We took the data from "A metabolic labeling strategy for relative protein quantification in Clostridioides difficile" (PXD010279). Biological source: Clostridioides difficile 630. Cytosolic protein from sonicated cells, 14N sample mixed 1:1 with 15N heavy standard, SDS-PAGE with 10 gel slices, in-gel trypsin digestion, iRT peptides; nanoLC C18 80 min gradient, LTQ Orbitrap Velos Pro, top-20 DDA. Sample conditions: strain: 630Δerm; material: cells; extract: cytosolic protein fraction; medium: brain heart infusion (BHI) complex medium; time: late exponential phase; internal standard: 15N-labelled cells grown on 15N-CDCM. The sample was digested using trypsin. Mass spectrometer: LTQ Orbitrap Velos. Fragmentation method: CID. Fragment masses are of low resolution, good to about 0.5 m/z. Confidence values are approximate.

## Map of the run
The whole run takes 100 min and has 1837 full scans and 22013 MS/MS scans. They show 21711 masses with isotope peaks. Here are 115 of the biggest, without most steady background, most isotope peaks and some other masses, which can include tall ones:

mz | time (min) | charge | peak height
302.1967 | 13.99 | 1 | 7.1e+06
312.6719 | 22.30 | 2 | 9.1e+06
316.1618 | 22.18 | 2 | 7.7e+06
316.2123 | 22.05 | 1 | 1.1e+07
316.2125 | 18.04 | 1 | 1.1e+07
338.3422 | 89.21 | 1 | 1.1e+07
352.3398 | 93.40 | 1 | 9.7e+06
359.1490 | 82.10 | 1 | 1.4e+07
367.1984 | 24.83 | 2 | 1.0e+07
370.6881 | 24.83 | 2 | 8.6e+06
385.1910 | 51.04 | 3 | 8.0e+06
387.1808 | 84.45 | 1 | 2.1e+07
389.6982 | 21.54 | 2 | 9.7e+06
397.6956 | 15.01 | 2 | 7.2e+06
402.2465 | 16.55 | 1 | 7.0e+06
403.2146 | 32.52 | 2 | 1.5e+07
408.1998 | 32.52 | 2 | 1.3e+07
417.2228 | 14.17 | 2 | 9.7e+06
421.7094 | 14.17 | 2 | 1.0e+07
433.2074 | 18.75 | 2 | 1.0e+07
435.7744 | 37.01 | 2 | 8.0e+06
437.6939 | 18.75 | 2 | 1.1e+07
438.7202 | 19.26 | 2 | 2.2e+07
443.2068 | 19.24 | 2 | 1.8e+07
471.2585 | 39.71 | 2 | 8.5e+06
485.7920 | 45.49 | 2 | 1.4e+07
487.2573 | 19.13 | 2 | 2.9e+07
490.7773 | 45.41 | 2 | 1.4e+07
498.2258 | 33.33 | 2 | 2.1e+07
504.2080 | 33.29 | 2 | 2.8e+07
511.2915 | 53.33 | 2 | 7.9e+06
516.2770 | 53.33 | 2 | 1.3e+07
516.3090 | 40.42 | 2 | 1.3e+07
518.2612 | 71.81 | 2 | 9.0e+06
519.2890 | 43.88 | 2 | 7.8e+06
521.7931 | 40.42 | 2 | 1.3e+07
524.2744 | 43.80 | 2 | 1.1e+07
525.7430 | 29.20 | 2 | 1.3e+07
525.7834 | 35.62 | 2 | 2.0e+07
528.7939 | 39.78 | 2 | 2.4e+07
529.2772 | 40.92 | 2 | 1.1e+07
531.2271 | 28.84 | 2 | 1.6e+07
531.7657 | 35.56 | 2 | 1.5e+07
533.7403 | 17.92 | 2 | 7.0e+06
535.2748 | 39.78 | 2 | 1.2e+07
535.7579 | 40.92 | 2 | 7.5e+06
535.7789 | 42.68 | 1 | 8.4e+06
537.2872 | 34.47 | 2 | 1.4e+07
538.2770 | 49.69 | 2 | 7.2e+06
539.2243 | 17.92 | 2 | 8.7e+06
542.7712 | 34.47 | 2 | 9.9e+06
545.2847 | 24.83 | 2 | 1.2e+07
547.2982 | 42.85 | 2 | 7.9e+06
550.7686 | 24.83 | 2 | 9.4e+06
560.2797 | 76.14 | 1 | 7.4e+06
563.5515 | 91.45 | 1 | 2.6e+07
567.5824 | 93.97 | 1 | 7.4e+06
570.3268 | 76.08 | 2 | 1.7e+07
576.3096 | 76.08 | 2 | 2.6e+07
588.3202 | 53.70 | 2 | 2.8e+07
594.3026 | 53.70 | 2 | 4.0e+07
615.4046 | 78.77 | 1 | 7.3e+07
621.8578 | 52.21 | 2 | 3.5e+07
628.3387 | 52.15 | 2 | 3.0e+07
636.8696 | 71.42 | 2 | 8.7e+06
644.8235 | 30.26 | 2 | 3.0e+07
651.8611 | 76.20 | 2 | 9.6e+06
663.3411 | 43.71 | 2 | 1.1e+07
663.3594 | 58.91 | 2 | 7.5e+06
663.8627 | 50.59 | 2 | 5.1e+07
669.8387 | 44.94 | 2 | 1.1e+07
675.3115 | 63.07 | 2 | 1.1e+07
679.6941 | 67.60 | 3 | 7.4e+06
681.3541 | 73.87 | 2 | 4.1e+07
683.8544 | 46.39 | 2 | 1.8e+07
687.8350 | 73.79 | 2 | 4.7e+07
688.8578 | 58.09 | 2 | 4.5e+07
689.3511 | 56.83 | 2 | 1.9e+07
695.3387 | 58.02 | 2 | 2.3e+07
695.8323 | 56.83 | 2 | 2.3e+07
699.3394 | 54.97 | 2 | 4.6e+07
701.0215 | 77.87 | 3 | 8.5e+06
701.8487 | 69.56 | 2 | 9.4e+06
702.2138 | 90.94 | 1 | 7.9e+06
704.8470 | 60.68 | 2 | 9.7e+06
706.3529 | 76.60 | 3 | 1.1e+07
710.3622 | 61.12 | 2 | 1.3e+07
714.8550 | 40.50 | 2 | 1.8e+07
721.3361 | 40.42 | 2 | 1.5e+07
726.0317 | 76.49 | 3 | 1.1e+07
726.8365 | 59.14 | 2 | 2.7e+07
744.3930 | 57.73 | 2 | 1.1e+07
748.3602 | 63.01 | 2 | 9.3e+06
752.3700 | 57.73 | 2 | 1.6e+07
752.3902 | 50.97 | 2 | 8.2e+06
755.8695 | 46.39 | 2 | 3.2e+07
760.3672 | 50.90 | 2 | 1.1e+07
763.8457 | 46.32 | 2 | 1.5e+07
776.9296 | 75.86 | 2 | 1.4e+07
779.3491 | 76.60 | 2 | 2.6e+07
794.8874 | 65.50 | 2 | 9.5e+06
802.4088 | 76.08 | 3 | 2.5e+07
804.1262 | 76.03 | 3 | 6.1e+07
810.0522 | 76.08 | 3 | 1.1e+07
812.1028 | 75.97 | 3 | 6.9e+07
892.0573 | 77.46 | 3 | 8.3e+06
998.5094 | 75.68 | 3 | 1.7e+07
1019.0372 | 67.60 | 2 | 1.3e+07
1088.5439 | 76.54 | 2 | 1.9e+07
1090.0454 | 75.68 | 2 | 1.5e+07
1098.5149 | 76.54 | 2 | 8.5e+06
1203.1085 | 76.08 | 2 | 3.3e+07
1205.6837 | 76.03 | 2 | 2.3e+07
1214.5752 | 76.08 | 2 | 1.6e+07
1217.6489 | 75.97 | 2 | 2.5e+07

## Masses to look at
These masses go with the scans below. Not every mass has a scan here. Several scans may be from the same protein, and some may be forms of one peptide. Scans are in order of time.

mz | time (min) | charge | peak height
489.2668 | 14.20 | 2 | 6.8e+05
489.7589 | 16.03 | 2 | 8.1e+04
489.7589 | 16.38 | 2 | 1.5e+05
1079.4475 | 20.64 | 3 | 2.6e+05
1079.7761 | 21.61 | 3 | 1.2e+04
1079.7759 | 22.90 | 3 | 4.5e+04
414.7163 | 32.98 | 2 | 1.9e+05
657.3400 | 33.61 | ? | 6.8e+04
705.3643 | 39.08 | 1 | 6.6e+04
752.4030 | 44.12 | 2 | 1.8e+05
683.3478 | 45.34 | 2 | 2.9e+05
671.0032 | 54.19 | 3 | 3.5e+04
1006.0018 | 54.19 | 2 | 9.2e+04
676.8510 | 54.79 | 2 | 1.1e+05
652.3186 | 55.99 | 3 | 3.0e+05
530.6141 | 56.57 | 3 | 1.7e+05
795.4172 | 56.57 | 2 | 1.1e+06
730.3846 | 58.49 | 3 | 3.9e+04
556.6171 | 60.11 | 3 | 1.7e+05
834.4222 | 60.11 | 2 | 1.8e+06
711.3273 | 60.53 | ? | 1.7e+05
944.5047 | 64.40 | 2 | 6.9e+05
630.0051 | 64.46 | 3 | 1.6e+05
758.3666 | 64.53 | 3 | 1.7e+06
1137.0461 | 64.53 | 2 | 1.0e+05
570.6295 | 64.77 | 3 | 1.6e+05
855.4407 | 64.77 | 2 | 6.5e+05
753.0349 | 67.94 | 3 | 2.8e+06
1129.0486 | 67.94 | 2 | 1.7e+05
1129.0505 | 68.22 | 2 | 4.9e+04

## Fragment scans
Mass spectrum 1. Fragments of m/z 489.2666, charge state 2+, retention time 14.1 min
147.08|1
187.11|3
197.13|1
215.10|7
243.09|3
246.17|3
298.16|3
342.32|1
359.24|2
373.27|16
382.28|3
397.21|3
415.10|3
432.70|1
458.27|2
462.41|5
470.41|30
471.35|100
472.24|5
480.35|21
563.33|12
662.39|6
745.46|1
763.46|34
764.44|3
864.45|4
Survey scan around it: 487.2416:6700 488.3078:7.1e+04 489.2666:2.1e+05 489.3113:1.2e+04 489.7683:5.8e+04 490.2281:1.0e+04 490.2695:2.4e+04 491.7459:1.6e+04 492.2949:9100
Fragment ions: y1+ at 147.08, a2+ at 187.11, b2-H2O+ at 197.13, b2+ at 215.10, b3-H2O+ at 298.16, y7-H2O++ at 373.27, y7++ at 382.28, b4-H2O+ at 397.21, p-H2O++ at 480.35, y5+ at 563.33, y6+ at 662.39, y7-H2O+ at 745.46, y7+ at 763.46, y7+ isotope at 764.44, y8+ at 864.45
Peptide: ITTVTNNSK (prob. 0.99)
From: Hemagglutinin/adhesin cwpV (cwpV, Q188W0)

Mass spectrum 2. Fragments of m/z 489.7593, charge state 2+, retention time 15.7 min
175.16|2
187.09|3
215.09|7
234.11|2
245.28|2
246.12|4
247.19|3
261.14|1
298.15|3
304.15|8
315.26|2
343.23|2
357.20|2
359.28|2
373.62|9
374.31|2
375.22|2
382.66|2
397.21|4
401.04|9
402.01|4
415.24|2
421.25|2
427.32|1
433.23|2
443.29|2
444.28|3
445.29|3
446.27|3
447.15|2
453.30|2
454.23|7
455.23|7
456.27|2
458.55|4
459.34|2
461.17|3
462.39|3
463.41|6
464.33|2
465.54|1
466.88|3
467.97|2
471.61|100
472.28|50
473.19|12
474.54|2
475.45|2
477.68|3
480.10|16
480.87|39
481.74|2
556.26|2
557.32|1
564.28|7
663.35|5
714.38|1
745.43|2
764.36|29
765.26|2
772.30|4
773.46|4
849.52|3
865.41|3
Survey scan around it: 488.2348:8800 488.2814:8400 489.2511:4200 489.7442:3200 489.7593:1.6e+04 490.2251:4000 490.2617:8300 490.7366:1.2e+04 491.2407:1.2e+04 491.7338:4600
Fragment ions: a2+ at 187.09, b2+ at 215.09, b3-H2O+ at 298.15, y7-H2O++ at 373.62, b4-H2O+ at 397.21, b4+ at 415.24, y4-H2O+ at 445.29, y4-NH3+ at 446.27, p-H2O++ at 480.87, y5+ at 564.28, y6+ at 663.35, y7+ at 764.36, y7+ isotope at 765.26, y8+ at 865.41
Peptide: ITTVTNN(deam)SK (prob. 0.60); or ITTVTN(deam)NSK (prob. 0.35)
These differ only in where the modification sits.
From: Hemagglutinin/adhesin cwpV (cwpV, Q188W0)

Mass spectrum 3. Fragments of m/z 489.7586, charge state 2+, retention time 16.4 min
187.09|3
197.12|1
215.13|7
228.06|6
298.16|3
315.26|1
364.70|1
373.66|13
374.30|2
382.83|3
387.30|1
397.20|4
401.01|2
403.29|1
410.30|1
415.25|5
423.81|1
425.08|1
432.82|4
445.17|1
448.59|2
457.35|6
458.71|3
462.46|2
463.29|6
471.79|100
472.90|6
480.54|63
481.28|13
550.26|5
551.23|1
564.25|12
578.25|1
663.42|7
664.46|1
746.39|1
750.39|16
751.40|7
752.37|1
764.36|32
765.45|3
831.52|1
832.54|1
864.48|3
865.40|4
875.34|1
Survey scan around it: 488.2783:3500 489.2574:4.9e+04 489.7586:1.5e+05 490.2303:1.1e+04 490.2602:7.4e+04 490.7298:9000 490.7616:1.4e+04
Fragment ions: a2+ at 187.09, b2+ at 215.13, b3-H2O+ at 298.16, y7-H2O++ at 373.66, y7++ at 382.83, b4-H2O+ at 397.20, b4+ at 415.25, y4+ at 463.29, p-H2O++ at 480.54, y5+ at 564.25, y6+ at 663.42, y6+ isotope at 664.46, y7+ at 764.36, y7+ isotope at 765.45, y8+ at 865.40
Peptide: ITTVTN(deam)NSK (prob. 0.55); or ITTVTNN(deam)SK (prob. 0.40)
These differ only in where the modification sits.
From: Hemagglutinin/adhesin cwpV (cwpV, Q188W0)

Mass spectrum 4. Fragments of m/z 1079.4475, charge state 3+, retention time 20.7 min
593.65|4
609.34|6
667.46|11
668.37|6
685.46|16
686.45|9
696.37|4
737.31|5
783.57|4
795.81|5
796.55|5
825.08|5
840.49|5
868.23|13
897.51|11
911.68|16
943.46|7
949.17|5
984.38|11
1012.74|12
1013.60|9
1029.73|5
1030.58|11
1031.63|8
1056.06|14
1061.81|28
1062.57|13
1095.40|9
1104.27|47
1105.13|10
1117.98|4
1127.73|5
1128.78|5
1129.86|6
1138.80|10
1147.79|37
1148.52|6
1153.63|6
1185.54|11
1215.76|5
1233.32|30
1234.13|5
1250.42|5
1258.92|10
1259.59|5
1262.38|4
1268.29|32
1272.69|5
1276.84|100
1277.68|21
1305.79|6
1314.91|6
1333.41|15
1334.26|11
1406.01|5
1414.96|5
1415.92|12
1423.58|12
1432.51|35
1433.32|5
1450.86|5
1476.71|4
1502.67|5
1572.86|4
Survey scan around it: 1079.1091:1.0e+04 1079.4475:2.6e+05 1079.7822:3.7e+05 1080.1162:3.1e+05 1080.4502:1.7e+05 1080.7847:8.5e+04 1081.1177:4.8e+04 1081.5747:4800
Fragment ions: y7+ at 609.34, b7-H2O+ at 667.46, b7+ at 685.46, b7+ isotope at 686.45, y8+ at 696.37, y9+ at 783.57, y10+ at 840.49, y22++ at 868.23, y11+ at 897.51, y23++ at 911.68, b10+ at 943.46, y12+ at 984.38, b11+ at 1030.58, b11+ isotope at 1031.63, y27-H2O++ or y27-NH3++ at 1095.40, y27++ at 1104.27, b12+ at 1127.73, y14+ at 1128.78, y28-H2O++ at 1138.80, y28++ at 1147.79, y15+ at 1185.54, y30++ at 1233.32, y16+ at 1272.69, y31++ at 1276.84, b31-H2O++ at 1305.79, b31++ at 1314.91, y32++ at 1333.41, y34++ at 1432.51, b16+ at 1502.67
Peptide: GDNSPTISGNSPSSNSSGGSSSSGGSSGGSSGGSSSSK (prob. 0.99)
From: Hemagglutinin/adhesin cwpV (cwpV, Q188W0)

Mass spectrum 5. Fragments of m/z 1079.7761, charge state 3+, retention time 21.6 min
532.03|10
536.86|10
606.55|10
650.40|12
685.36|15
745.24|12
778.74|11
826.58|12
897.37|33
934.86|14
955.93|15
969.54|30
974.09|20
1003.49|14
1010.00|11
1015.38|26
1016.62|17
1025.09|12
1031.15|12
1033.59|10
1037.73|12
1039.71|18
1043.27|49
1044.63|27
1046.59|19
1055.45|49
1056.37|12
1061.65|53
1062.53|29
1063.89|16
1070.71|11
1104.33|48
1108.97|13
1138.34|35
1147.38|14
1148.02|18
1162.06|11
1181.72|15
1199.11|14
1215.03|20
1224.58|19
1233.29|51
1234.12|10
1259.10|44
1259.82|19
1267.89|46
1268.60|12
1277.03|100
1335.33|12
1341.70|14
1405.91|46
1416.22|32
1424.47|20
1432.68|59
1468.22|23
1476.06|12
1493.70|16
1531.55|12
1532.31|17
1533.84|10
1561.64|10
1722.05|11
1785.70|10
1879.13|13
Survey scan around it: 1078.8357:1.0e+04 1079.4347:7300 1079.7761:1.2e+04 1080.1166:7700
Compared with scan 4, this peptide measures about 0.99 Da heavier. Recurring here: that scan's b7+, y11+, y27++, y28++, y30++, y31++ and y34++.
Fragment ions: b7+ at 685.36, y11+ at 897.37, y25-H2O++ at 1003.49, b24-H2O++ at 1046.59, b24++ at 1055.45, y27++ at 1104.33, y28++ at 1148.02, b27-H2O++ at 1162.06, y30-H2O++ at 1224.58, y30++ at 1233.29, y31++ at 1277.03, y34++ at 1432.68, y35++ at 1476.06, b36-H2O++ at 1493.70
Peptide: GDNSPTISGNSPSSN(deam)SSGGSSSSGGSSGGSSGGSSSSK (prob. 0.50); or GDNSPTISGN(deam)SPSSNSSGGSSSSGGSSGGSSGGSSSSK (prob. 0.25); or anything else (prob. 0.25)
These differ only in where the modification sits.
From: Hemagglutinin/adhesin cwpV (cwpV, Q188W0), if the peptide is right

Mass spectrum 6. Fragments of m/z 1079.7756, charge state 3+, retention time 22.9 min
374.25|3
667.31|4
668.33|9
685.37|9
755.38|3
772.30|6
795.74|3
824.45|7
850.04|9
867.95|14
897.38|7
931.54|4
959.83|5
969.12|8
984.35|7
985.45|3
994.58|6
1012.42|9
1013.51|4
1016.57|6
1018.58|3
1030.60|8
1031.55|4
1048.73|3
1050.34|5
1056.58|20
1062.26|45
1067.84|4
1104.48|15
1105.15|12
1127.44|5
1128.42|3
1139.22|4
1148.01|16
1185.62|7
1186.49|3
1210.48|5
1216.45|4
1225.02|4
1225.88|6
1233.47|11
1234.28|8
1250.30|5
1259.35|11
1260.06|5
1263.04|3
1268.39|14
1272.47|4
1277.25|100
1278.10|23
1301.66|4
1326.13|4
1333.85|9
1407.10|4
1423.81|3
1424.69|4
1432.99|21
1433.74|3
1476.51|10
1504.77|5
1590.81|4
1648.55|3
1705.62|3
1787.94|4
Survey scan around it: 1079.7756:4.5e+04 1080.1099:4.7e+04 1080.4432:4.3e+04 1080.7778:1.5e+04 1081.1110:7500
Compared with scan 4, this peptide measures about 0.98 Da heavier. Shared peaks include that scan's y16+, y22++, y27++, y28++, y30++, y31++, y32++ and y34++.
Fragment ions: b4+ at 374.25, b7-H2O+ at 667.31, b7-NH3+ at 668.33, b7+ at 685.37, b8-NH3+ at 755.38, b8+ at 772.30, y22++ at 867.95, y11+ at 897.38, y24++ at 969.12, y12+ at 984.35, y12+ isotope at 985.45, y25++ or b11-H2O+ at 1012.42, b11+ at 1030.60, b11+ isotope at 1031.55, y27++ at 1104.48, y28++ at 1148.01, y15+ at 1185.62, y15+ isotope at 1186.49, y30++ at 1233.47, y31-H2O++ or y31-NH3++ at 1268.39, y16+ at 1272.47, y31++ at 1277.25, b14+ at 1301.66, y32++ at 1333.85, y34++ at 1432.99, y35++ at 1476.51
Peptide: GDNSPTISGNSPSSN(deam)SSGGSSSSGGSSGGSSGGSSSSK (prob. 0.85); or anything else (prob. 0.15)
From: Hemagglutinin/adhesin cwpV (cwpV, Q188W0)

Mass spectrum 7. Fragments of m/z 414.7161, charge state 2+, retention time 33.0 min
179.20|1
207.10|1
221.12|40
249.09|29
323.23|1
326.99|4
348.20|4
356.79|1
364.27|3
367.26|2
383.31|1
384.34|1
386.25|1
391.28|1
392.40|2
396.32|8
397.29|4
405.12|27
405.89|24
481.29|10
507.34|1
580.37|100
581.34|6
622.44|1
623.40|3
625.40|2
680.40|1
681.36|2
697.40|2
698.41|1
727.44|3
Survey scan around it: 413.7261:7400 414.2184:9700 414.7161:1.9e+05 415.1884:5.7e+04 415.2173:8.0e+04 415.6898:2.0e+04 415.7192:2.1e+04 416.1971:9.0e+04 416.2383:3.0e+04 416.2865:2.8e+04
Fragment ions: a2+ at 221.12, b2+ at 249.09, b3+ at 348.20, y6++ at 364.27, y3+ at 367.26, y4+ at 481.29, y5+ at 580.37, y5+ isotope at 581.34, y6+ at 727.44
Peptide: TFVNYGK (prob. 0.99)
From: Hemagglutinin/adhesin cwpV (cwpV, Q188W0)

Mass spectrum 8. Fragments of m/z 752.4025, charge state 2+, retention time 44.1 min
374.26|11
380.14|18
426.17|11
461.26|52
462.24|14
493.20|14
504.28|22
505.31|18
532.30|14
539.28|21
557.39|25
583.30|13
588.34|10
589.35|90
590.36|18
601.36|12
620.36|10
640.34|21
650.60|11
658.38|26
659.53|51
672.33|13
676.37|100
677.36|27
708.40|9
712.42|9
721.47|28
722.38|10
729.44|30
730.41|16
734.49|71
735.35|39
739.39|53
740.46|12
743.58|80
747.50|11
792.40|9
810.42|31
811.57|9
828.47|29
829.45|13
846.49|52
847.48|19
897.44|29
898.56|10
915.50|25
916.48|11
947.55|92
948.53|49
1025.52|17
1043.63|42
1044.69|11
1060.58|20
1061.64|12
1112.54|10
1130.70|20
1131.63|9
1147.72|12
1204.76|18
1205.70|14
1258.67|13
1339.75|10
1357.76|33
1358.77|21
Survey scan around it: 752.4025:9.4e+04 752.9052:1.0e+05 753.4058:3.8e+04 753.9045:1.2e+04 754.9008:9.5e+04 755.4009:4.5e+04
Fragment ions: y3+ at 374.26, b5-H2O+ at 426.17, y4+ at 461.26, y4+ isotope at 462.24, y5+ at 532.30, b6-H2O+ at 539.28, b6+ at 557.39, y6+ at 589.35, y6+ isotope at 590.36, b7-H2O+ at 640.34, b7+ at 658.38, y14++ at 659.53, y7+ at 676.37, y7+ isotope at 677.36, b8-H2O+ at 739.39, b8-H2O+ isotope at 740.46, p-H2O++ at 743.58, y8+ at 747.50, b9-H2O+ at 810.42, b9-H2O+ isotope at 811.57, b9+ at 828.47, y9+ at 846.49, y9+ isotope at 847.48, b10-H2O+ at 897.44, b10-H2O+ isotope at 898.56, b10+ at 915.50, b10+ isotope at 916.48, y10+ at 947.55, y10+ isotope at 948.53, b12-H2O+ at 1025.52, b12+ at 1043.63, b12+ isotope at 1044.69, y11+ at 1060.58, y11+ isotope at 1061.64, b13-H2O+ at 1112.54, b13+ or y12-NH3+ at 1130.70, y12+ at 1147.72, y13+ at 1204.76, y13+ isotope at 1205.70, b14+ at 1258.67, b15-H2O+ at 1339.75, b15+ at 1357.76, b15+ isotope at 1358.77
Peptide: GEIGSLTVASGASQVK (prob. 0.99)
From: Hemagglutinin/adhesin cwpV (cwpV, Q188W0)

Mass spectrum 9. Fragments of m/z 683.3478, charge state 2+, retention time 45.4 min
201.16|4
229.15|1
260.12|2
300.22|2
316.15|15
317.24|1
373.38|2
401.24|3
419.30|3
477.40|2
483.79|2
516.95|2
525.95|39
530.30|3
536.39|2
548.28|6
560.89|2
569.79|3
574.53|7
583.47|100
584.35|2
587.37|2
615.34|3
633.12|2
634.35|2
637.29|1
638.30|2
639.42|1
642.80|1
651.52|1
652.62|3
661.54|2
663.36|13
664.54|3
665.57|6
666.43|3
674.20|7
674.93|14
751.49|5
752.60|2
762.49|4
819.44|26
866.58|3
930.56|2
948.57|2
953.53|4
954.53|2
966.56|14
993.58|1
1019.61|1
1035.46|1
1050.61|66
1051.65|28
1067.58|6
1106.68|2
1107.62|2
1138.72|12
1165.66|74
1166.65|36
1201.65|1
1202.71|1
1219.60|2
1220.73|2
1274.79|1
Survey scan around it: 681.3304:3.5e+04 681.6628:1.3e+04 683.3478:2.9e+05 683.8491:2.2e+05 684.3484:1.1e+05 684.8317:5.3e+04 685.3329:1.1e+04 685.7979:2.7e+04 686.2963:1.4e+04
Fragment ions: b2+ at 201.16, b3+ at 316.15, y3+ at 373.38, y9++ at 525.95, y4+ at 536.39, y10-H2O++ at 574.53, y10++ at 583.47, b6+ at 615.34, y6+ at 751.49, y6+ isotope at 752.60, y7+ at 866.58, y8+ at 953.53, y8+ isotope at 954.53, y9+ at 1050.61, y9+ isotope at 1051.65, b10+ at 1106.68, b10+ isotope at 1107.62, y10+ at 1165.66, y10+ isotope at 1166.65, b11+ at 1219.60
Peptide: TVDPSDNTYILK (prob. 0.99)
From: Hemagglutinin/adhesin cwpV (cwpV, Q188W0)

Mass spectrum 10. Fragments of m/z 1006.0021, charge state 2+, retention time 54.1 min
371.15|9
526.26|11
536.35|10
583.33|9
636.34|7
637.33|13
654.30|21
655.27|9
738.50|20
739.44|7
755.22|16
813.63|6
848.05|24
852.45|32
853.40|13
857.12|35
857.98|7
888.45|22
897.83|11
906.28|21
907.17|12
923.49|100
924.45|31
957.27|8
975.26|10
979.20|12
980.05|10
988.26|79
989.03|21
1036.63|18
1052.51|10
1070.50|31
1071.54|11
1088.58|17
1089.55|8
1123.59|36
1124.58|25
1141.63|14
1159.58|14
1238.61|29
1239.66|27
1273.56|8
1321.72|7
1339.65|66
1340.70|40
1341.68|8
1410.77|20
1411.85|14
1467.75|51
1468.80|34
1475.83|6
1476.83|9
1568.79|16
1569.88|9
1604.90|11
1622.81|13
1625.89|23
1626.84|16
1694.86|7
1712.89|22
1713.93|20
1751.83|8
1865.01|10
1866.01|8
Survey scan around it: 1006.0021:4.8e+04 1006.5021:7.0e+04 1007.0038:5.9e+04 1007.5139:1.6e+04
Fragment ions: b7-H2O+ at 526.26, y4+ at 536.35, b8-H2O+ at 583.33, y5+ at 637.33, b9-H2O+ at 654.30, b9-H2O+ isotope at 655.27, y6+ at 738.50, y6+ isotope at 739.44, y16++ at 813.63, y17-H2O++ at 848.05, y7+ at 852.45, y7+ isotope at 853.40, y17++ at 857.12, b11+ at 888.45, y8+ at 923.49, y8+ isotope at 924.45, b12-H2O+ at 957.27, y9+ at 1036.63, b13-H2O+ at 1070.50, b13-H2O+ isotope at 1071.54, b13+ at 1088.58, b13+ isotope at 1089.55, y10+ at 1123.59, y10+ isotope at 1124.58, b14-H2O+ at 1141.63, b14+ at 1159.58, y11+ at 1238.61, y11+ isotope at 1239.66, b15+ at 1273.56, y12-H2O+ at 1321.72, y12+ at 1339.65, y12+ isotope at 1340.70, y13+ at 1410.77, y13+ isotope at 1411.85, y14+ at 1467.75, y14+ isotope at 1468.80, b17+ at 1475.83, y15+ at 1568.79, y15+ isotope at 1569.88, b18+ at 1622.81, y16+ at 1625.89, y16+ isotope at 1626.84, y17-H2O+ at 1694.86, y17+ at 1712.89, y17+ isotope at 1713.93, b19+ at 1751.83, b20+ at 1865.01, b20+ isotope at 1866.01
Peptide: AGAVSGTGATDSIANTTFEIK (prob. 0.99)
From: Hemagglutinin/adhesin cwpV (cwpV, Q188W0)

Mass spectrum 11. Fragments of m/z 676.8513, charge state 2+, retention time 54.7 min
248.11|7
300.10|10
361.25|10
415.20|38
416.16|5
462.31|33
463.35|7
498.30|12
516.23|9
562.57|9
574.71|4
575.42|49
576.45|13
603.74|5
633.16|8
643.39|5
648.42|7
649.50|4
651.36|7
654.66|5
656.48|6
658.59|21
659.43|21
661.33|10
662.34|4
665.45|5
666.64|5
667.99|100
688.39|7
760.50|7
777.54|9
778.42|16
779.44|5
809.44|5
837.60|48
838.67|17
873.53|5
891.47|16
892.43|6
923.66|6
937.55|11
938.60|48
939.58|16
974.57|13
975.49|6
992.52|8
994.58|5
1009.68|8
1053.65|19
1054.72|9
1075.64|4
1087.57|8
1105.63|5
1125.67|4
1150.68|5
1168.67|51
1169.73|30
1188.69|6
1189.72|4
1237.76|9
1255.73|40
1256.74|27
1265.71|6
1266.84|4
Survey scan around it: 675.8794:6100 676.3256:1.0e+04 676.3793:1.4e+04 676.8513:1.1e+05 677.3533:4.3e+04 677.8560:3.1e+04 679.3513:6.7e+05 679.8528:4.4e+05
Fragment ions: y2+ at 248.11, b3+ at 300.10, y3+ at 361.25, b4+ at 415.20, b4+ isotope at 416.16, y4+ at 462.31, y4+ isotope at 463.35, b5-H2O+ at 498.30, b5+ at 516.23, y5+ at 575.42, y5+ isotope at 576.45, a6+ at 651.36, y6-H2O+ at 656.48, b6-H2O+ at 661.33, b6-H2O+ isotope at 662.34, p-H2O++ at 667.99, b7-H2O+ at 760.50, b7+ at 778.42, b7+ isotope at 779.44, y7+ at 837.60, y7+ isotope at 838.67, b8-H2O+ at 873.53, b8+ at 891.47, b8+ isotope at 892.43, y8+ at 938.60, y8+ isotope at 939.58, b9-H2O+ at 974.57, b9+ at 992.52, y9+ at 1053.65, y9+ isotope at 1054.72, b10-H2O+ at 1087.57, b10+ at 1105.63, y10-H2O+ at 1150.68, y10+ at 1168.67, y10+ isotope at 1169.73, b11-H2O+ at 1188.69, b11-H2O+ isotope at 1189.72, y11-H2O+ at 1237.76, y11+ at 1255.73, y11+ isotope at 1256.74
Peptide: PSDDTYVLTLTK (prob. 0.99)
From: Hemagglutinin/adhesin cwpV (cwpV, Q188W0)

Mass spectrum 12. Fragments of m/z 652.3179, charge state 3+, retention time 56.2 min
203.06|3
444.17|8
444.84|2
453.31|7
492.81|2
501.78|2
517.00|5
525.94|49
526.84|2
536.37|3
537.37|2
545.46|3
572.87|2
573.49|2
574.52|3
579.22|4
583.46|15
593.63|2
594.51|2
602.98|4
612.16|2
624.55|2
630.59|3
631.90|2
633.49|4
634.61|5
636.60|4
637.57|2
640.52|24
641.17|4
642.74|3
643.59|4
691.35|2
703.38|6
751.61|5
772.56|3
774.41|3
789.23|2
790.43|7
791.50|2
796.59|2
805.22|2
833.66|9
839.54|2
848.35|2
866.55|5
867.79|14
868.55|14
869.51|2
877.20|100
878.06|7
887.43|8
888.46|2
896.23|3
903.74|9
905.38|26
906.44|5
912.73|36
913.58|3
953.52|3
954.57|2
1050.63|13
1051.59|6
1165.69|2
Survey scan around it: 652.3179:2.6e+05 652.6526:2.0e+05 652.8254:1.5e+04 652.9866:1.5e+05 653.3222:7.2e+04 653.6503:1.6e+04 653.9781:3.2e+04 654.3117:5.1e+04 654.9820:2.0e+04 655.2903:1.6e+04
Compared with scan 9, this peptide measures about 589.25 Da heavier. The peaks in common include scan 9's y4+, y6+, y7+, y8+, y9+, y9++, y10+ and y10++. Shifted by that mass: scan 9's b2+ to 790.43 (b8+ here), b3+ to 905.38 (b9+ here).
Fragment ions: b2+ at 203.06, b5-H2O+ or b9-H2O++ at 444.17, b9++ at 453.31, y9++ at 525.94, y4+ at 536.37, b11++ at 545.46, y10++ at 583.46, b7+ at 691.35, y6+ at 751.61, b8+ at 790.43, b8+ isotope at 791.50, y15++ at 833.66, y7+ at 866.55, y16++ at 877.20, b9-H2O+ at 887.43, y17-H2O++ at 903.74, b9+ at 905.38, b9+ isotope at 906.44, y17++ at 912.73, y8+ at 953.52, y8+ isotope at 954.57, y9+ at 1050.63, y9+ isotope at 1051.59, y10+ at 1165.69
Peptide: MASGDKTVDPSDNTYILK (prob. 0.99)
From: Hemagglutinin/adhesin cwpV (cwpV, Q188W0)

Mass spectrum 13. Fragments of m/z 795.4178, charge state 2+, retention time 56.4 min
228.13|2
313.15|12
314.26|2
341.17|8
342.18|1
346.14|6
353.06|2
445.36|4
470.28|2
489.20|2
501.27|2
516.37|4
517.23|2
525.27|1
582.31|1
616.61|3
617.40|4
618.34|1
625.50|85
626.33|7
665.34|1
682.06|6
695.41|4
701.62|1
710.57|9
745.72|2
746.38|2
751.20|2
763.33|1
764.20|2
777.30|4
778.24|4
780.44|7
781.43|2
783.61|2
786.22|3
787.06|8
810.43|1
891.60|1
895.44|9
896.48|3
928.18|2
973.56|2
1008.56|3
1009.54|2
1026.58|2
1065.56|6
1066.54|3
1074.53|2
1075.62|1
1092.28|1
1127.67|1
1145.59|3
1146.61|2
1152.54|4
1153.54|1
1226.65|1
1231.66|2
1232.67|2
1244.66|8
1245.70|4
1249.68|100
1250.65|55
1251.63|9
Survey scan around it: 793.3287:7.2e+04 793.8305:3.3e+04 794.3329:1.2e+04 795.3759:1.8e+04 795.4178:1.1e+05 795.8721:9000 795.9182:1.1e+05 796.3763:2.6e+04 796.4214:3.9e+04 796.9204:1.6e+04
Fragment ions: b3+ at 228.13, a4+ at 313.15, b4+ at 341.17, y3+ at 346.14, y4+ at 445.36, y5+ at 516.37, y6+ at 617.40, y6+ isotope at 618.34, y12++ at 625.50, y13++ at 682.06, b8+ at 695.41, y14++ at 710.57, y7+ at 780.44, y7+ isotope at 781.43, b9+ at 810.43, y8+ at 895.44, y8+ isotope at 896.48, b10+ at 973.56, y9+ at 1008.56, y9+ isotope at 1009.54, y10+ at 1065.56, y10+ isotope at 1066.54, b11+ at 1074.53, b11+ isotope at 1075.62, b12+ at 1145.59, b12+ isotope at 1146.61, y11+ at 1152.54, y11+ isotope at 1153.54, b13+ at 1244.66, b13+ isotope at 1245.70, y12+ at 1249.68, y12+ isotope at 1250.65
Peptide: VAGLPSGLDYTAVGNR (prob. 0.99)
From: Hemagglutinin/adhesin cwpV (cwpV, Q188W0)

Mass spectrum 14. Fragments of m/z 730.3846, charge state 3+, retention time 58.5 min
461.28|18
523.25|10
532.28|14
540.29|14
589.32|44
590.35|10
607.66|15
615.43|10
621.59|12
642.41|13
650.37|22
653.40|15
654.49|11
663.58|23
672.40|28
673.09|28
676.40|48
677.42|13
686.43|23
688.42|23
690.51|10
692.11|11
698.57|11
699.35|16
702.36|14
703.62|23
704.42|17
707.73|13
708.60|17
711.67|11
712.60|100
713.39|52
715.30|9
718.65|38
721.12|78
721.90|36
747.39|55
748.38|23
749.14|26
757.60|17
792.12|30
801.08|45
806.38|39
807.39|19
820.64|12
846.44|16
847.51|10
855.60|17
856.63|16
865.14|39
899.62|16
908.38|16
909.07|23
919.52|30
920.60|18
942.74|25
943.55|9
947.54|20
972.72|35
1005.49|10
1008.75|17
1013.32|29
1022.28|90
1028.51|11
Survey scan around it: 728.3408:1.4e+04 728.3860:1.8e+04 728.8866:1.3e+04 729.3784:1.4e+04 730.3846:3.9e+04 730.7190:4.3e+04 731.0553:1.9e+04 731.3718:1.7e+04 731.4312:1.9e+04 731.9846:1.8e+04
Relative to scan 8, this peptide measures about 685.34 Da heavier. Recurring here: that scan's y4+, y5+, y6+, y7+, y8+, y9+ and y10+.
Fragment ions: y4+ at 461.28, y5+ at 532.28, b5-H2O+ at 540.29, y6+ at 589.32, y6+ isotope at 590.35, b13++ at 672.40, y7+ at 676.40, y7+ isotope at 677.42, b6+ at 686.43, y8+ at 747.39, y8+ isotope at 748.38, b15++ at 757.60, b16++ at 801.08, y9+ at 846.44, y9+ isotope at 847.51, b18++ at 865.14, y10+ at 947.54, b20++ at 972.72, b21++ at 1022.28
Peptide: IENNSKGEIGSLTVASGASQVK (prob. 0.99)
From: Hemagglutinin/adhesin cwpV (cwpV, Q188W0)

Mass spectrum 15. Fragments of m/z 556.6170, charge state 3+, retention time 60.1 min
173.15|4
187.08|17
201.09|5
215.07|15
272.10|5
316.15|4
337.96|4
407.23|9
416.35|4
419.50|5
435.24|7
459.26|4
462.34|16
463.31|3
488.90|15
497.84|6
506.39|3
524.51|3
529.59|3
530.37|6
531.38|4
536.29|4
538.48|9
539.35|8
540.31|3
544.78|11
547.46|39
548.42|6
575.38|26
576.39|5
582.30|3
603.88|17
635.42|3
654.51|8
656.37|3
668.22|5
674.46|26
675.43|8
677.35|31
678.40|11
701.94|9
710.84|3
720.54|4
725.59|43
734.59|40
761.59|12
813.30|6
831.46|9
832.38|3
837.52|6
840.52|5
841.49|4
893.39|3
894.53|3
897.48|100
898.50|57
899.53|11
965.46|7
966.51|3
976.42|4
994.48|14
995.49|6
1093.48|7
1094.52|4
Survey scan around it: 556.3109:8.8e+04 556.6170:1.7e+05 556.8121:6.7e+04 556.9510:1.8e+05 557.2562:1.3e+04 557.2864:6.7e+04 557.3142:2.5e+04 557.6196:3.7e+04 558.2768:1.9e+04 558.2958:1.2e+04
Compared with scan 11, the neutral mass is about 315.14 Da heavier. The peaks in common include scan 11's y4+, y5+ and y7+. Shifted by that mass: that scan's b5+ to 831.46 (b8+ here), b7+ to 1093.48 (b10+ here).
Fragment ions: a2+ at 173.15, b2+ at 201.09, b3+ at 316.15, b8-H2O++ at 407.23, b8++ at 416.35, y7++ at 419.50, y4+ at 462.34, y4+ isotope at 463.31, b9-H2O++ at 488.90, b9++ at 497.84, b10-H2O++ at 538.48, b10++ at 547.46, y5+ at 575.38, y5+ isotope at 576.39, b11++ at 603.88, b12++ at 654.51, y6+ at 674.46, y6+ isotope at 675.43, b13-H2O++ at 701.94, b13++ at 710.84, y13-H2O++ at 725.59, y13++ at 734.59, b14++ at 761.59, b8+ at 831.46, b8+ isotope at 832.38, y7+ at 837.52, b9-H2O+ at 976.42, b9+ at 994.48, b9+ isotope at 995.49, b10+ at 1093.48, b10+ isotope at 1094.52
Peptide: TVDPSDDTYVLTLTK (prob. 0.90)
From: Hemagglutinin/adhesin cwpV (cwpV, Q188W0)

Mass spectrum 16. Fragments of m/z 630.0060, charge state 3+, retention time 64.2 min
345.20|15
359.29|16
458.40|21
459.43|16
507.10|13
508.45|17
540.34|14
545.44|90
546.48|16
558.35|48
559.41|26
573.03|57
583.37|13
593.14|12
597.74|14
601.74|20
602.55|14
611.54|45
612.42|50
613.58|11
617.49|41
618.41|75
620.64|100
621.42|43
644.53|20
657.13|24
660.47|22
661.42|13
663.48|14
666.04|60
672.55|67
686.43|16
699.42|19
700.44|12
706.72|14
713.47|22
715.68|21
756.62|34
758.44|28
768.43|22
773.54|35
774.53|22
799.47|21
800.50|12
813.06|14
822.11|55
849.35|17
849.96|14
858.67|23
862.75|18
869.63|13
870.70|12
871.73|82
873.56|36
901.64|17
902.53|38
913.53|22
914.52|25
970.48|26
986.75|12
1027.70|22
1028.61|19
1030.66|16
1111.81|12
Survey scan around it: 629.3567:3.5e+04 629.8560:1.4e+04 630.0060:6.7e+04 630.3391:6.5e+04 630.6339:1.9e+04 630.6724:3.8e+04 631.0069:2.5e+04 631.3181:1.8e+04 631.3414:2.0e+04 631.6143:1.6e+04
Fragment ions: y3+ at 359.29, y4+ at 458.40, b10++ at 508.45, b6-H2O+ at 540.34, y5+ at 545.44, y5+ isotope at 546.48, b6+ at 558.35, y6+ at 644.53, b13-H2O++ at 663.48, y12++ at 666.04, b13++ at 672.55, b7+ at 686.43, y13++ at 715.68, b15-H2O++ at 756.62, y7+ at 758.44, b16-H2O++ at 813.06, b16++ at 822.11, y16++ at 858.67, b17++ at 871.73, y8+ at 873.56, b9+ at 902.53, y9+ at 986.75
Peptide: TASQAVQTDLDNVSVLVK (prob. 0.99)
From: Hemagglutinin/adhesin cwpV (cwpV, Q188W0)

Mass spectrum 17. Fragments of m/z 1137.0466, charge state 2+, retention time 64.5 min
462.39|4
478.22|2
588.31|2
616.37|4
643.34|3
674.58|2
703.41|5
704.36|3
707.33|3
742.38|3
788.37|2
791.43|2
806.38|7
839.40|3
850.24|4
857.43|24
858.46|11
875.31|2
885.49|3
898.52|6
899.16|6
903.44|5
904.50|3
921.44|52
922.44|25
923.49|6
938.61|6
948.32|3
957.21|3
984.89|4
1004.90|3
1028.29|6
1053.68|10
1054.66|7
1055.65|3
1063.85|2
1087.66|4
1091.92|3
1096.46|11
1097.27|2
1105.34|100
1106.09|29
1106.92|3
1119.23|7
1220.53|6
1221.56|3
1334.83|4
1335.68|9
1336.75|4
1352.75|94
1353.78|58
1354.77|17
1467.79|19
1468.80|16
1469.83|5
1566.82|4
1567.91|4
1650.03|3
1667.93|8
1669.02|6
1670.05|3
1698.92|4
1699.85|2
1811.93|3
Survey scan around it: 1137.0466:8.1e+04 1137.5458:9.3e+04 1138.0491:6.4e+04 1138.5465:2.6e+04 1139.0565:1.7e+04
Relative to scan 15, the neutral mass is about 605.25 Da heavier. Recurring here: scan 15's y4+ and y6+. Moved by the same mass: scan 15's b2+ to 806.38 (b8+ here), b3+ to 921.44 (b9+ here).
Fragment ions: y4+ at 462.39, b5+ at 478.22, b6-H2O+ at 588.31, y6+ at 674.58, b7+ at 707.33, b8-H2O+ at 788.37, b8+ at 806.38, y16++ at 898.52, b9-H2O+ at 903.44, b9+ at 921.44, b9+ isotope at 922.44, y8+ at 938.61, y9+ at 1053.68, y9+ isotope at 1054.66, b11-H2O+ at 1087.66, b11+ at 1105.34, b12+ at 1220.53, b12+ isotope at 1221.56, y12-H2O+ at 1334.83, b13+ or y12-NH3+ at 1335.68, y12+ at 1352.75, y12+ isotope at 1353.78, y13+ at 1467.79, y13+ isotope at 1468.80, y14+ at 1566.82, y14+ isotope at 1567.91, y15+ at 1667.93, y15+ isotope at 1669.02, b17+ at 1811.93
Peptide: M(ox)ASGDKTVDPSDDTYVLTLTK (prob. 0.99)
From: Hemagglutinin/adhesin cwpV (cwpV, Q188W0)

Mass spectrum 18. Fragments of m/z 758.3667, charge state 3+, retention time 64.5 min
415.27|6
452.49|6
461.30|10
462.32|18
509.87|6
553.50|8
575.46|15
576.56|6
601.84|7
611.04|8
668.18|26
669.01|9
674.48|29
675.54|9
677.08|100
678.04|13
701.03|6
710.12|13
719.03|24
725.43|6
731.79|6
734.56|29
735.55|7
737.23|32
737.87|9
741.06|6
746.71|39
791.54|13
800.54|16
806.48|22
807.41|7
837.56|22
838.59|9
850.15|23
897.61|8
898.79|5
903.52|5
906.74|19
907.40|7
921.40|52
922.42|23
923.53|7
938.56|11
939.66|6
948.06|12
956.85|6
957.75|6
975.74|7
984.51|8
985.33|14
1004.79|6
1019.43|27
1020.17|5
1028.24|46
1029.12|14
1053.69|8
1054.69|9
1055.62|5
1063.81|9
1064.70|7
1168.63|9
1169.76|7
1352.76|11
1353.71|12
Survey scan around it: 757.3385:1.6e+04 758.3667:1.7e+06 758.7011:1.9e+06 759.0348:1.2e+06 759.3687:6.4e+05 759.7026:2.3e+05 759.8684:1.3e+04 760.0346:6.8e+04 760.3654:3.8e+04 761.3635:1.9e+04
Same neutral mass as scan 17, in a different charge state and at about the same time. Shared peaks include that scan's b8+, b9+, y4+, y6+, y8+, y9+ and y12+.
Fragment ions: b9++ at 461.30, y4+ at 462.32, b10++ at 509.87, b11++ at 553.50, y5+ at 575.46, y5+ isotope at 576.56, b12-H2O++ at 601.84, b12++ at 611.04, b13++ or y12-H2O++ at 668.18, y6+ at 674.48, y6+ isotope at 675.54, y12++ at 677.08, b14++ at 719.03, y13-H2O++ at 725.43, y13++ at 734.56, b15-H2O++ at 791.54, b15++ at 800.54, b8+ at 806.48, b8+ isotope at 807.41, y7+ at 837.56, y7+ isotope at 838.59, b16++ at 850.15, b17-H2O++ at 897.61, b9-H2O+ at 903.52, b17++ at 906.74, b9+ at 921.40, b9+ isotope at 922.42, y8+ at 938.56, y8+ isotope at 939.66, b18-H2O++ at 948.06, b18++ at 956.85, y18++ at 984.51, y19++ at 1028.24, y9+ at 1053.69, y20-H2O++ at 1054.69, y20++ or b20++ at 1063.81, y10+ at 1168.63, y10+ isotope at 1169.76, y12+ at 1352.76
Peptide: M(ox)ASGDKTVDPSDDTYVLTLTK (prob. 0.99)
From: Hemagglutinin/adhesin cwpV (cwpV, Q188W0)

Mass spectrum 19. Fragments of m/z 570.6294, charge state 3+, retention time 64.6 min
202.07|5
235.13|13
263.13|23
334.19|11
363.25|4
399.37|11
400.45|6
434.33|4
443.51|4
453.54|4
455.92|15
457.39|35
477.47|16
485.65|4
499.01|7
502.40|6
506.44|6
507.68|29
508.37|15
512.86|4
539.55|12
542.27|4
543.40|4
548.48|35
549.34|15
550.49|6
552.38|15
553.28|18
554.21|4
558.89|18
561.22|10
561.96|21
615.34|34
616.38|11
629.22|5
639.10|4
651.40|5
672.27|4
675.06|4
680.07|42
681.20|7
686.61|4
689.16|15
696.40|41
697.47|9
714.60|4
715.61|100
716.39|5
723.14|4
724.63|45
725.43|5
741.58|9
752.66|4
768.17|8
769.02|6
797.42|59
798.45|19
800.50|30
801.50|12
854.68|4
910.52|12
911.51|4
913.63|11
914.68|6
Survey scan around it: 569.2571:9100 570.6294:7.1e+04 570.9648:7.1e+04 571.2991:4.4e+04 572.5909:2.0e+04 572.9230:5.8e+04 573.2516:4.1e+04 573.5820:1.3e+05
Fragment ions: a2+ at 235.13, b2+ at 263.13, b3+ at 334.19, y3+ at 363.25, y7++ at 399.37, y4+ at 434.33, y8++ at 455.92, b9++ at 457.39, b5+ at 502.40, y10-H2O++ at 539.55, y10++ at 548.48, y5+ at 549.34, y5+ isotope at 550.49, b6+ at 615.34, b6+ isotope at 616.38, y13-H2O++ at 680.07, y13++ at 689.16, y6+ at 696.40, y6+ isotope at 697.47, y14++ at 724.63, y7+ at 797.42, y7+ isotope at 798.45, b8+ at 800.50, b8+ isotope at 801.50, y8+ at 910.52, y8+ isotope at 911.51, b9+ at 913.63, b9+ isotope at 914.68
Peptide: YVAPAIGQLTFDATDK (prob. 0.99)
From: Hemagglutinin/adhesin cwpV (cwpV, Q188W0)

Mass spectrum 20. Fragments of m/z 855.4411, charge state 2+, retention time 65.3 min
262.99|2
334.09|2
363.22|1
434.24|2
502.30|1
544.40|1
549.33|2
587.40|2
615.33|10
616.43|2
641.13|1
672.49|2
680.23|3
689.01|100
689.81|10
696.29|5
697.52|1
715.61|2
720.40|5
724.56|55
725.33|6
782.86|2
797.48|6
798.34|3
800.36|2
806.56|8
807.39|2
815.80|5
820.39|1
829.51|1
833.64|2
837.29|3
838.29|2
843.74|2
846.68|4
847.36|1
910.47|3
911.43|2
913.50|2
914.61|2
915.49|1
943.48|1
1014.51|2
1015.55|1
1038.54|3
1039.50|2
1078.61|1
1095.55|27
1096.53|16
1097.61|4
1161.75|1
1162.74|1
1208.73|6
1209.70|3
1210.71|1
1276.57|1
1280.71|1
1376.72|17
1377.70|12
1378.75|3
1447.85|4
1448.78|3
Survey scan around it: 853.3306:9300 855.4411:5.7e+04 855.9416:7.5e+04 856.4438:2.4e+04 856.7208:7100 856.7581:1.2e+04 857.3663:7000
Same neutral mass as scan 19, in a different charge state. Recurring here: scan 19's b9+, y3+, y4+, y6+, y7+, y8+, y13++ and y14++.
Fragment ions: b3+ at 334.09, y3+ at 363.22, y4+ at 434.24, a6+ at 587.40, b6+ at 615.33, b6+ isotope at 616.43, y13++ at 689.01, y6+ at 696.29, y14++ at 724.56, y7+ at 797.48, y7+ isotope at 798.34, b8+ at 800.36, p-H2O++ at 846.68, y8+ at 910.47, y8+ isotope at 911.43, b9+ at 913.50, y9+ at 1038.54, y9+ isotope at 1039.50, y10+ at 1095.55, y10+ isotope at 1096.53, y11+ at 1208.73, y11+ isotope at 1209.70, y13+ at 1376.72, y13+ isotope at 1377.70, y14+ at 1447.85, b14+ at 1448.78
Peptide: YVAPAIGQLTFDATDK (prob. 0.99)
From: Hemagglutinin/adhesin cwpV (cwpV, Q188W0)

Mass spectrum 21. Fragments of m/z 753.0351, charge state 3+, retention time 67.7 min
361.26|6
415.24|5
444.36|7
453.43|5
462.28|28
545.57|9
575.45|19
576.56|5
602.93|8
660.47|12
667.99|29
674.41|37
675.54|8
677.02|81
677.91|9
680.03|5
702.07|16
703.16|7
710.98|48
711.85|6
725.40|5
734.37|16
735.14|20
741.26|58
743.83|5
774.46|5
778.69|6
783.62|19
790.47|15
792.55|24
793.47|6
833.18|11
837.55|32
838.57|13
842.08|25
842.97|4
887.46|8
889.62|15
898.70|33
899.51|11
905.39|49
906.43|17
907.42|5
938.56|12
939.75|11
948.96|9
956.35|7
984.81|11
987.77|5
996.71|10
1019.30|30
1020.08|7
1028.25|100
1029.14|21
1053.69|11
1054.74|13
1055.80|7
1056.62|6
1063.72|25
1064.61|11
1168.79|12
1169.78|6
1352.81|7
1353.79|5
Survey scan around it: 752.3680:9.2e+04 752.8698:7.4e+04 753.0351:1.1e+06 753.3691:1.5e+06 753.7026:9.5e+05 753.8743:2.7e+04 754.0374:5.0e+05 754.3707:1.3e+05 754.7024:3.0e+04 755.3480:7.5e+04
Relative to scan 18, this peptide measures about 15.99 Da lighter. Shared peaks include that scan's y8+, y9+, y10+, y12+, y12++, y13++, y18++ and y19++. Moved by the same mass, divided by the ion's charge: scan 18's b8+ to 790.47, b9+ to 905.39, b9++ to 453.43, b11++ to 545.57, b12++ to 602.93.
Fragment ions: y3+ at 361.26, b9++ at 453.43, y4+ or b5+ at 462.28, b11++ at 545.57, y5+ at 575.45, y5+ isotope at 576.56, b12++ at 602.93, b13++ at 660.47, y12-H2O++ at 667.99, y6+ at 674.41, y6+ isotope at 675.54, y12++ at 677.02, b14-H2O++ at 702.07, b14++ at 710.98, y13-H2O++ at 725.40, y13++ at 734.37, b8+ at 790.47, b15++ at 792.55, b16-H2O++ at 833.18, y7+ at 837.55, y7+ isotope at 838.57, b16++ at 842.08, b9-H2O+ at 887.46, b17-H2O++ or y16-H2O++ at 889.62, y16++ or b17++ at 898.70, b9+ at 905.39, b9+ isotope at 906.43, y8+ at 938.56, b18++ at 948.96, y17++ at 956.35, y18++ at 984.81, b19-H2O++ at 996.71, y19++ at 1028.25, y9+ at 1053.69, y20-H2O++ at 1054.74, y20++ at 1063.72, y10+ at 1168.79, y10+ isotope at 1169.78, y12+ at 1352.81, y12+ isotope at 1353.79
Peptide: MASGDKTVDPSDDTYVLTLTK (prob. 0.99)
From: Hemagglutinin/adhesin cwpV (cwpV, Q188W0)

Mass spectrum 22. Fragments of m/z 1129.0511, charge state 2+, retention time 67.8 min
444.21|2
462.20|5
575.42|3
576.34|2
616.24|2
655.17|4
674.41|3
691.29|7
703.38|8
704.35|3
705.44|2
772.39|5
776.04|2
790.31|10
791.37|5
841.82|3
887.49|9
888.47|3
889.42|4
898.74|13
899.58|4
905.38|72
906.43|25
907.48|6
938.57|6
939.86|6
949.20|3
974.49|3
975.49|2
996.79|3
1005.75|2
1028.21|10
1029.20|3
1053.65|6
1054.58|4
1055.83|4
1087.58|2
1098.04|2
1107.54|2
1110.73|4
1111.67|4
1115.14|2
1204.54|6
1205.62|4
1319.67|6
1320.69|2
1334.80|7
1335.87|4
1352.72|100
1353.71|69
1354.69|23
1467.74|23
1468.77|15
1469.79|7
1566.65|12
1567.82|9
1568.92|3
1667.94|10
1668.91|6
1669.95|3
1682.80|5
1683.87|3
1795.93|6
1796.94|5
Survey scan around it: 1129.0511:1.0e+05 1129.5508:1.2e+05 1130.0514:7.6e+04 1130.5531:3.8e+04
The same neutral mass as scan 21, in a different charge state and at about the same time. The peaks in common include scan 21's b8+, b9+, y5+, y8+, y9+, y12+ and y19++.
Fragment ions: b5-H2O+ at 444.21, b5+ at 462.20, y5+ at 575.42, b7+ at 691.29, b8-H2O+ at 772.39, b8+ at 790.31, b8+ isotope at 791.37, b9-H2O+ at 887.49, y16++ at 898.74, b9+ at 905.38, b9+ isotope at 906.43, y8+ at 938.57, a10+ at 974.49, y19++ at 1028.21, y9+ at 1053.65, y9+ isotope at 1054.58, b12+ at 1204.54, b12+ isotope at 1205.62, b13+ at 1319.67, b13+ isotope at 1320.69, y12-H2O+ at 1334.80, y12-H2O+ isotope at 1335.87, y12+ at 1352.72, y12+ isotope at 1353.71, y13+ at 1467.74, y13+ isotope at 1468.77, b15-NH3+ at 1566.65, b15-NH3+ isotope at 1567.82, y15+ at 1667.94, y15+ isotope at 1668.91, b16+ at 1682.80, b16+ isotope at 1683.87
Peptide: MASGDKTVDPSDDTYVLTLTK (prob. 0.99)
From: Hemagglutinin/adhesin cwpV (cwpV, Q188W0)

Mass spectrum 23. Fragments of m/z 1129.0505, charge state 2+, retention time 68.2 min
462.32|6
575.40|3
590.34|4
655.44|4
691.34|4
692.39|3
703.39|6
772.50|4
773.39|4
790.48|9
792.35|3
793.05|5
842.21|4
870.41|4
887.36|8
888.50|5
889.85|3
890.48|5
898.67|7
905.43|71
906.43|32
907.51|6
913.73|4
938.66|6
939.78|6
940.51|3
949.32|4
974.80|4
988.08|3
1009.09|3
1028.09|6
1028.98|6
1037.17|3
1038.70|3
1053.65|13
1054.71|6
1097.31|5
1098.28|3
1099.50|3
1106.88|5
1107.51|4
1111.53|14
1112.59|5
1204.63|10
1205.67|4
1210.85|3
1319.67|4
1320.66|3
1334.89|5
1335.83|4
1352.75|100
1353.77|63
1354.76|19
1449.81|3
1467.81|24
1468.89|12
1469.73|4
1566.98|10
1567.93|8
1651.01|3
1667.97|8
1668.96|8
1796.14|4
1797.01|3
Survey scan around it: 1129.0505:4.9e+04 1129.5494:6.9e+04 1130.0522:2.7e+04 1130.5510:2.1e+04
The same precursor as scan 22 and at about the same time. Shared peaks include that scan's b13+, y5+, y8+, y9+, y12+, y13+, y15+ and y19++.
Fragment ions: y5+ at 575.40, b6+ at 590.34, b7+ at 691.34, b8-H2O+ at 772.50, b8-NH3+ at 773.39, b8+ at 790.48, b9+ at 905.43, b9+ isotope at 906.43, y8+ at 938.66, y19++ at 1028.09, y9+ at 1053.65, y9+ isotope at 1054.71, b12+ at 1204.63, b12+ isotope at 1205.67, b13+ at 1319.67, b13+ isotope at 1320.66, y12+ at 1352.75, y12+ isotope at 1353.77, y13-H2O+ at 1449.81, y13+ at 1467.81, y13+ isotope at 1468.89, y14+ at 1566.98, y14+ isotope at 1567.93, y15+ at 1667.97, y15+ isotope at 1668.96
Peptide: MASGDKTVDPSDDTYVLTLTK (prob. 0.99)
From: Hemagglutinin/adhesin cwpV (cwpV, Q188W0)

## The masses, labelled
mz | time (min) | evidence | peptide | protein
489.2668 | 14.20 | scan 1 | ITTVTNNSK | cwpV
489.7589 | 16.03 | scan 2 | ITTVTNN(deam)SK (site uncertain) | cwpV
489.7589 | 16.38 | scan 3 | ITTVTN(deam)NSK (site uncertain) | cwpV
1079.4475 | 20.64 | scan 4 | GDNSPTISGNSPSSNSSGGSSSSGGSSGGSSGGSSSSK | cwpV
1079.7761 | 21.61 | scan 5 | GDNSPTISGNSPSSN(deam)SSGGSSSSGGSSGGSSGGSSSSK (uncertain) | cwpV, if the peptide is right
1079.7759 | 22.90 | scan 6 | GDNSPTISGNSPSSN(deam)SSGGSSSSGGSSGGSSGGSSSSK | cwpV
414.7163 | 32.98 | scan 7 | TFVNYGK | cwpV
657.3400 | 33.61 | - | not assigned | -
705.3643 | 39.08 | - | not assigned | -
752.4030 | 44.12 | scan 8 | GEIGSLTVASGASQVK | cwpV
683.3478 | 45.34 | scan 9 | TVDPSDNTYILK | cwpV
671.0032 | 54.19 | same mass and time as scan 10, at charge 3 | AGAVSGTGATDSIANTTFEIK | cwpV
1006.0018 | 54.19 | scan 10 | AGAVSGTGATDSIANTTFEIK | cwpV
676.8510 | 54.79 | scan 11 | PSDDTYVLTLTK | cwpV
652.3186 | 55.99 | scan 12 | MASGDKTVDPSDNTYILK | cwpV
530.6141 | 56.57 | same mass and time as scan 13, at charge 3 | VAGLPSGLDYTAVGNR | cwpV
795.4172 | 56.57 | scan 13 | VAGLPSGLDYTAVGNR | cwpV
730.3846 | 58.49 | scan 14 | IENNSKGEIGSLTVASGASQVK | cwpV
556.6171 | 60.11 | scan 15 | TVDPSDDTYVLTLTK | cwpV
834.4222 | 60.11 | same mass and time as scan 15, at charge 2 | TVDPSDDTYVLTLTK | cwpV
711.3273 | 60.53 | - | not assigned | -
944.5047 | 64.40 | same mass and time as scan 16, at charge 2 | TASQAVQTDLDNVSVLVK | cwpV
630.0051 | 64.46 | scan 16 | TASQAVQTDLDNVSVLVK | cwpV
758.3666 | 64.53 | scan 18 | M(ox)ASGDKTVDPSDDTYVLTLTK | cwpV
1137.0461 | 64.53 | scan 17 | M(ox)ASGDKTVDPSDDTYVLTLTK | cwpV
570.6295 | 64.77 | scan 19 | YVAPAIGQLTFDATDK | cwpV
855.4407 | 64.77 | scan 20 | YVAPAIGQLTFDATDK | cwpV
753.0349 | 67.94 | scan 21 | MASGDKTVDPSDDTYVLTLTK | cwpV
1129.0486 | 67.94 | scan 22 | MASGDKTVDPSDDTYVLTLTK | cwpV
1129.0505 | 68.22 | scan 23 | MASGDKTVDPSDDTYVLTLTK | cwpV

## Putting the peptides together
- Scans 1, 2, 3, 4, 6, 7, 8, 9, 10, 11, 12, 13, 14, 15, 16, 17, 18, 19, 20, 21, 22 and 23: 14 peptides of Hemagglutinin/adhesin cwpV (cwpV, Q188W0). These scans cover residues 413-419, 433-454, 461-469, 484-521, 536-553, 570-585, 615-635, 637-652, 656-676 and 717-734 of its 1622 residues. Scan 5 may belong here too.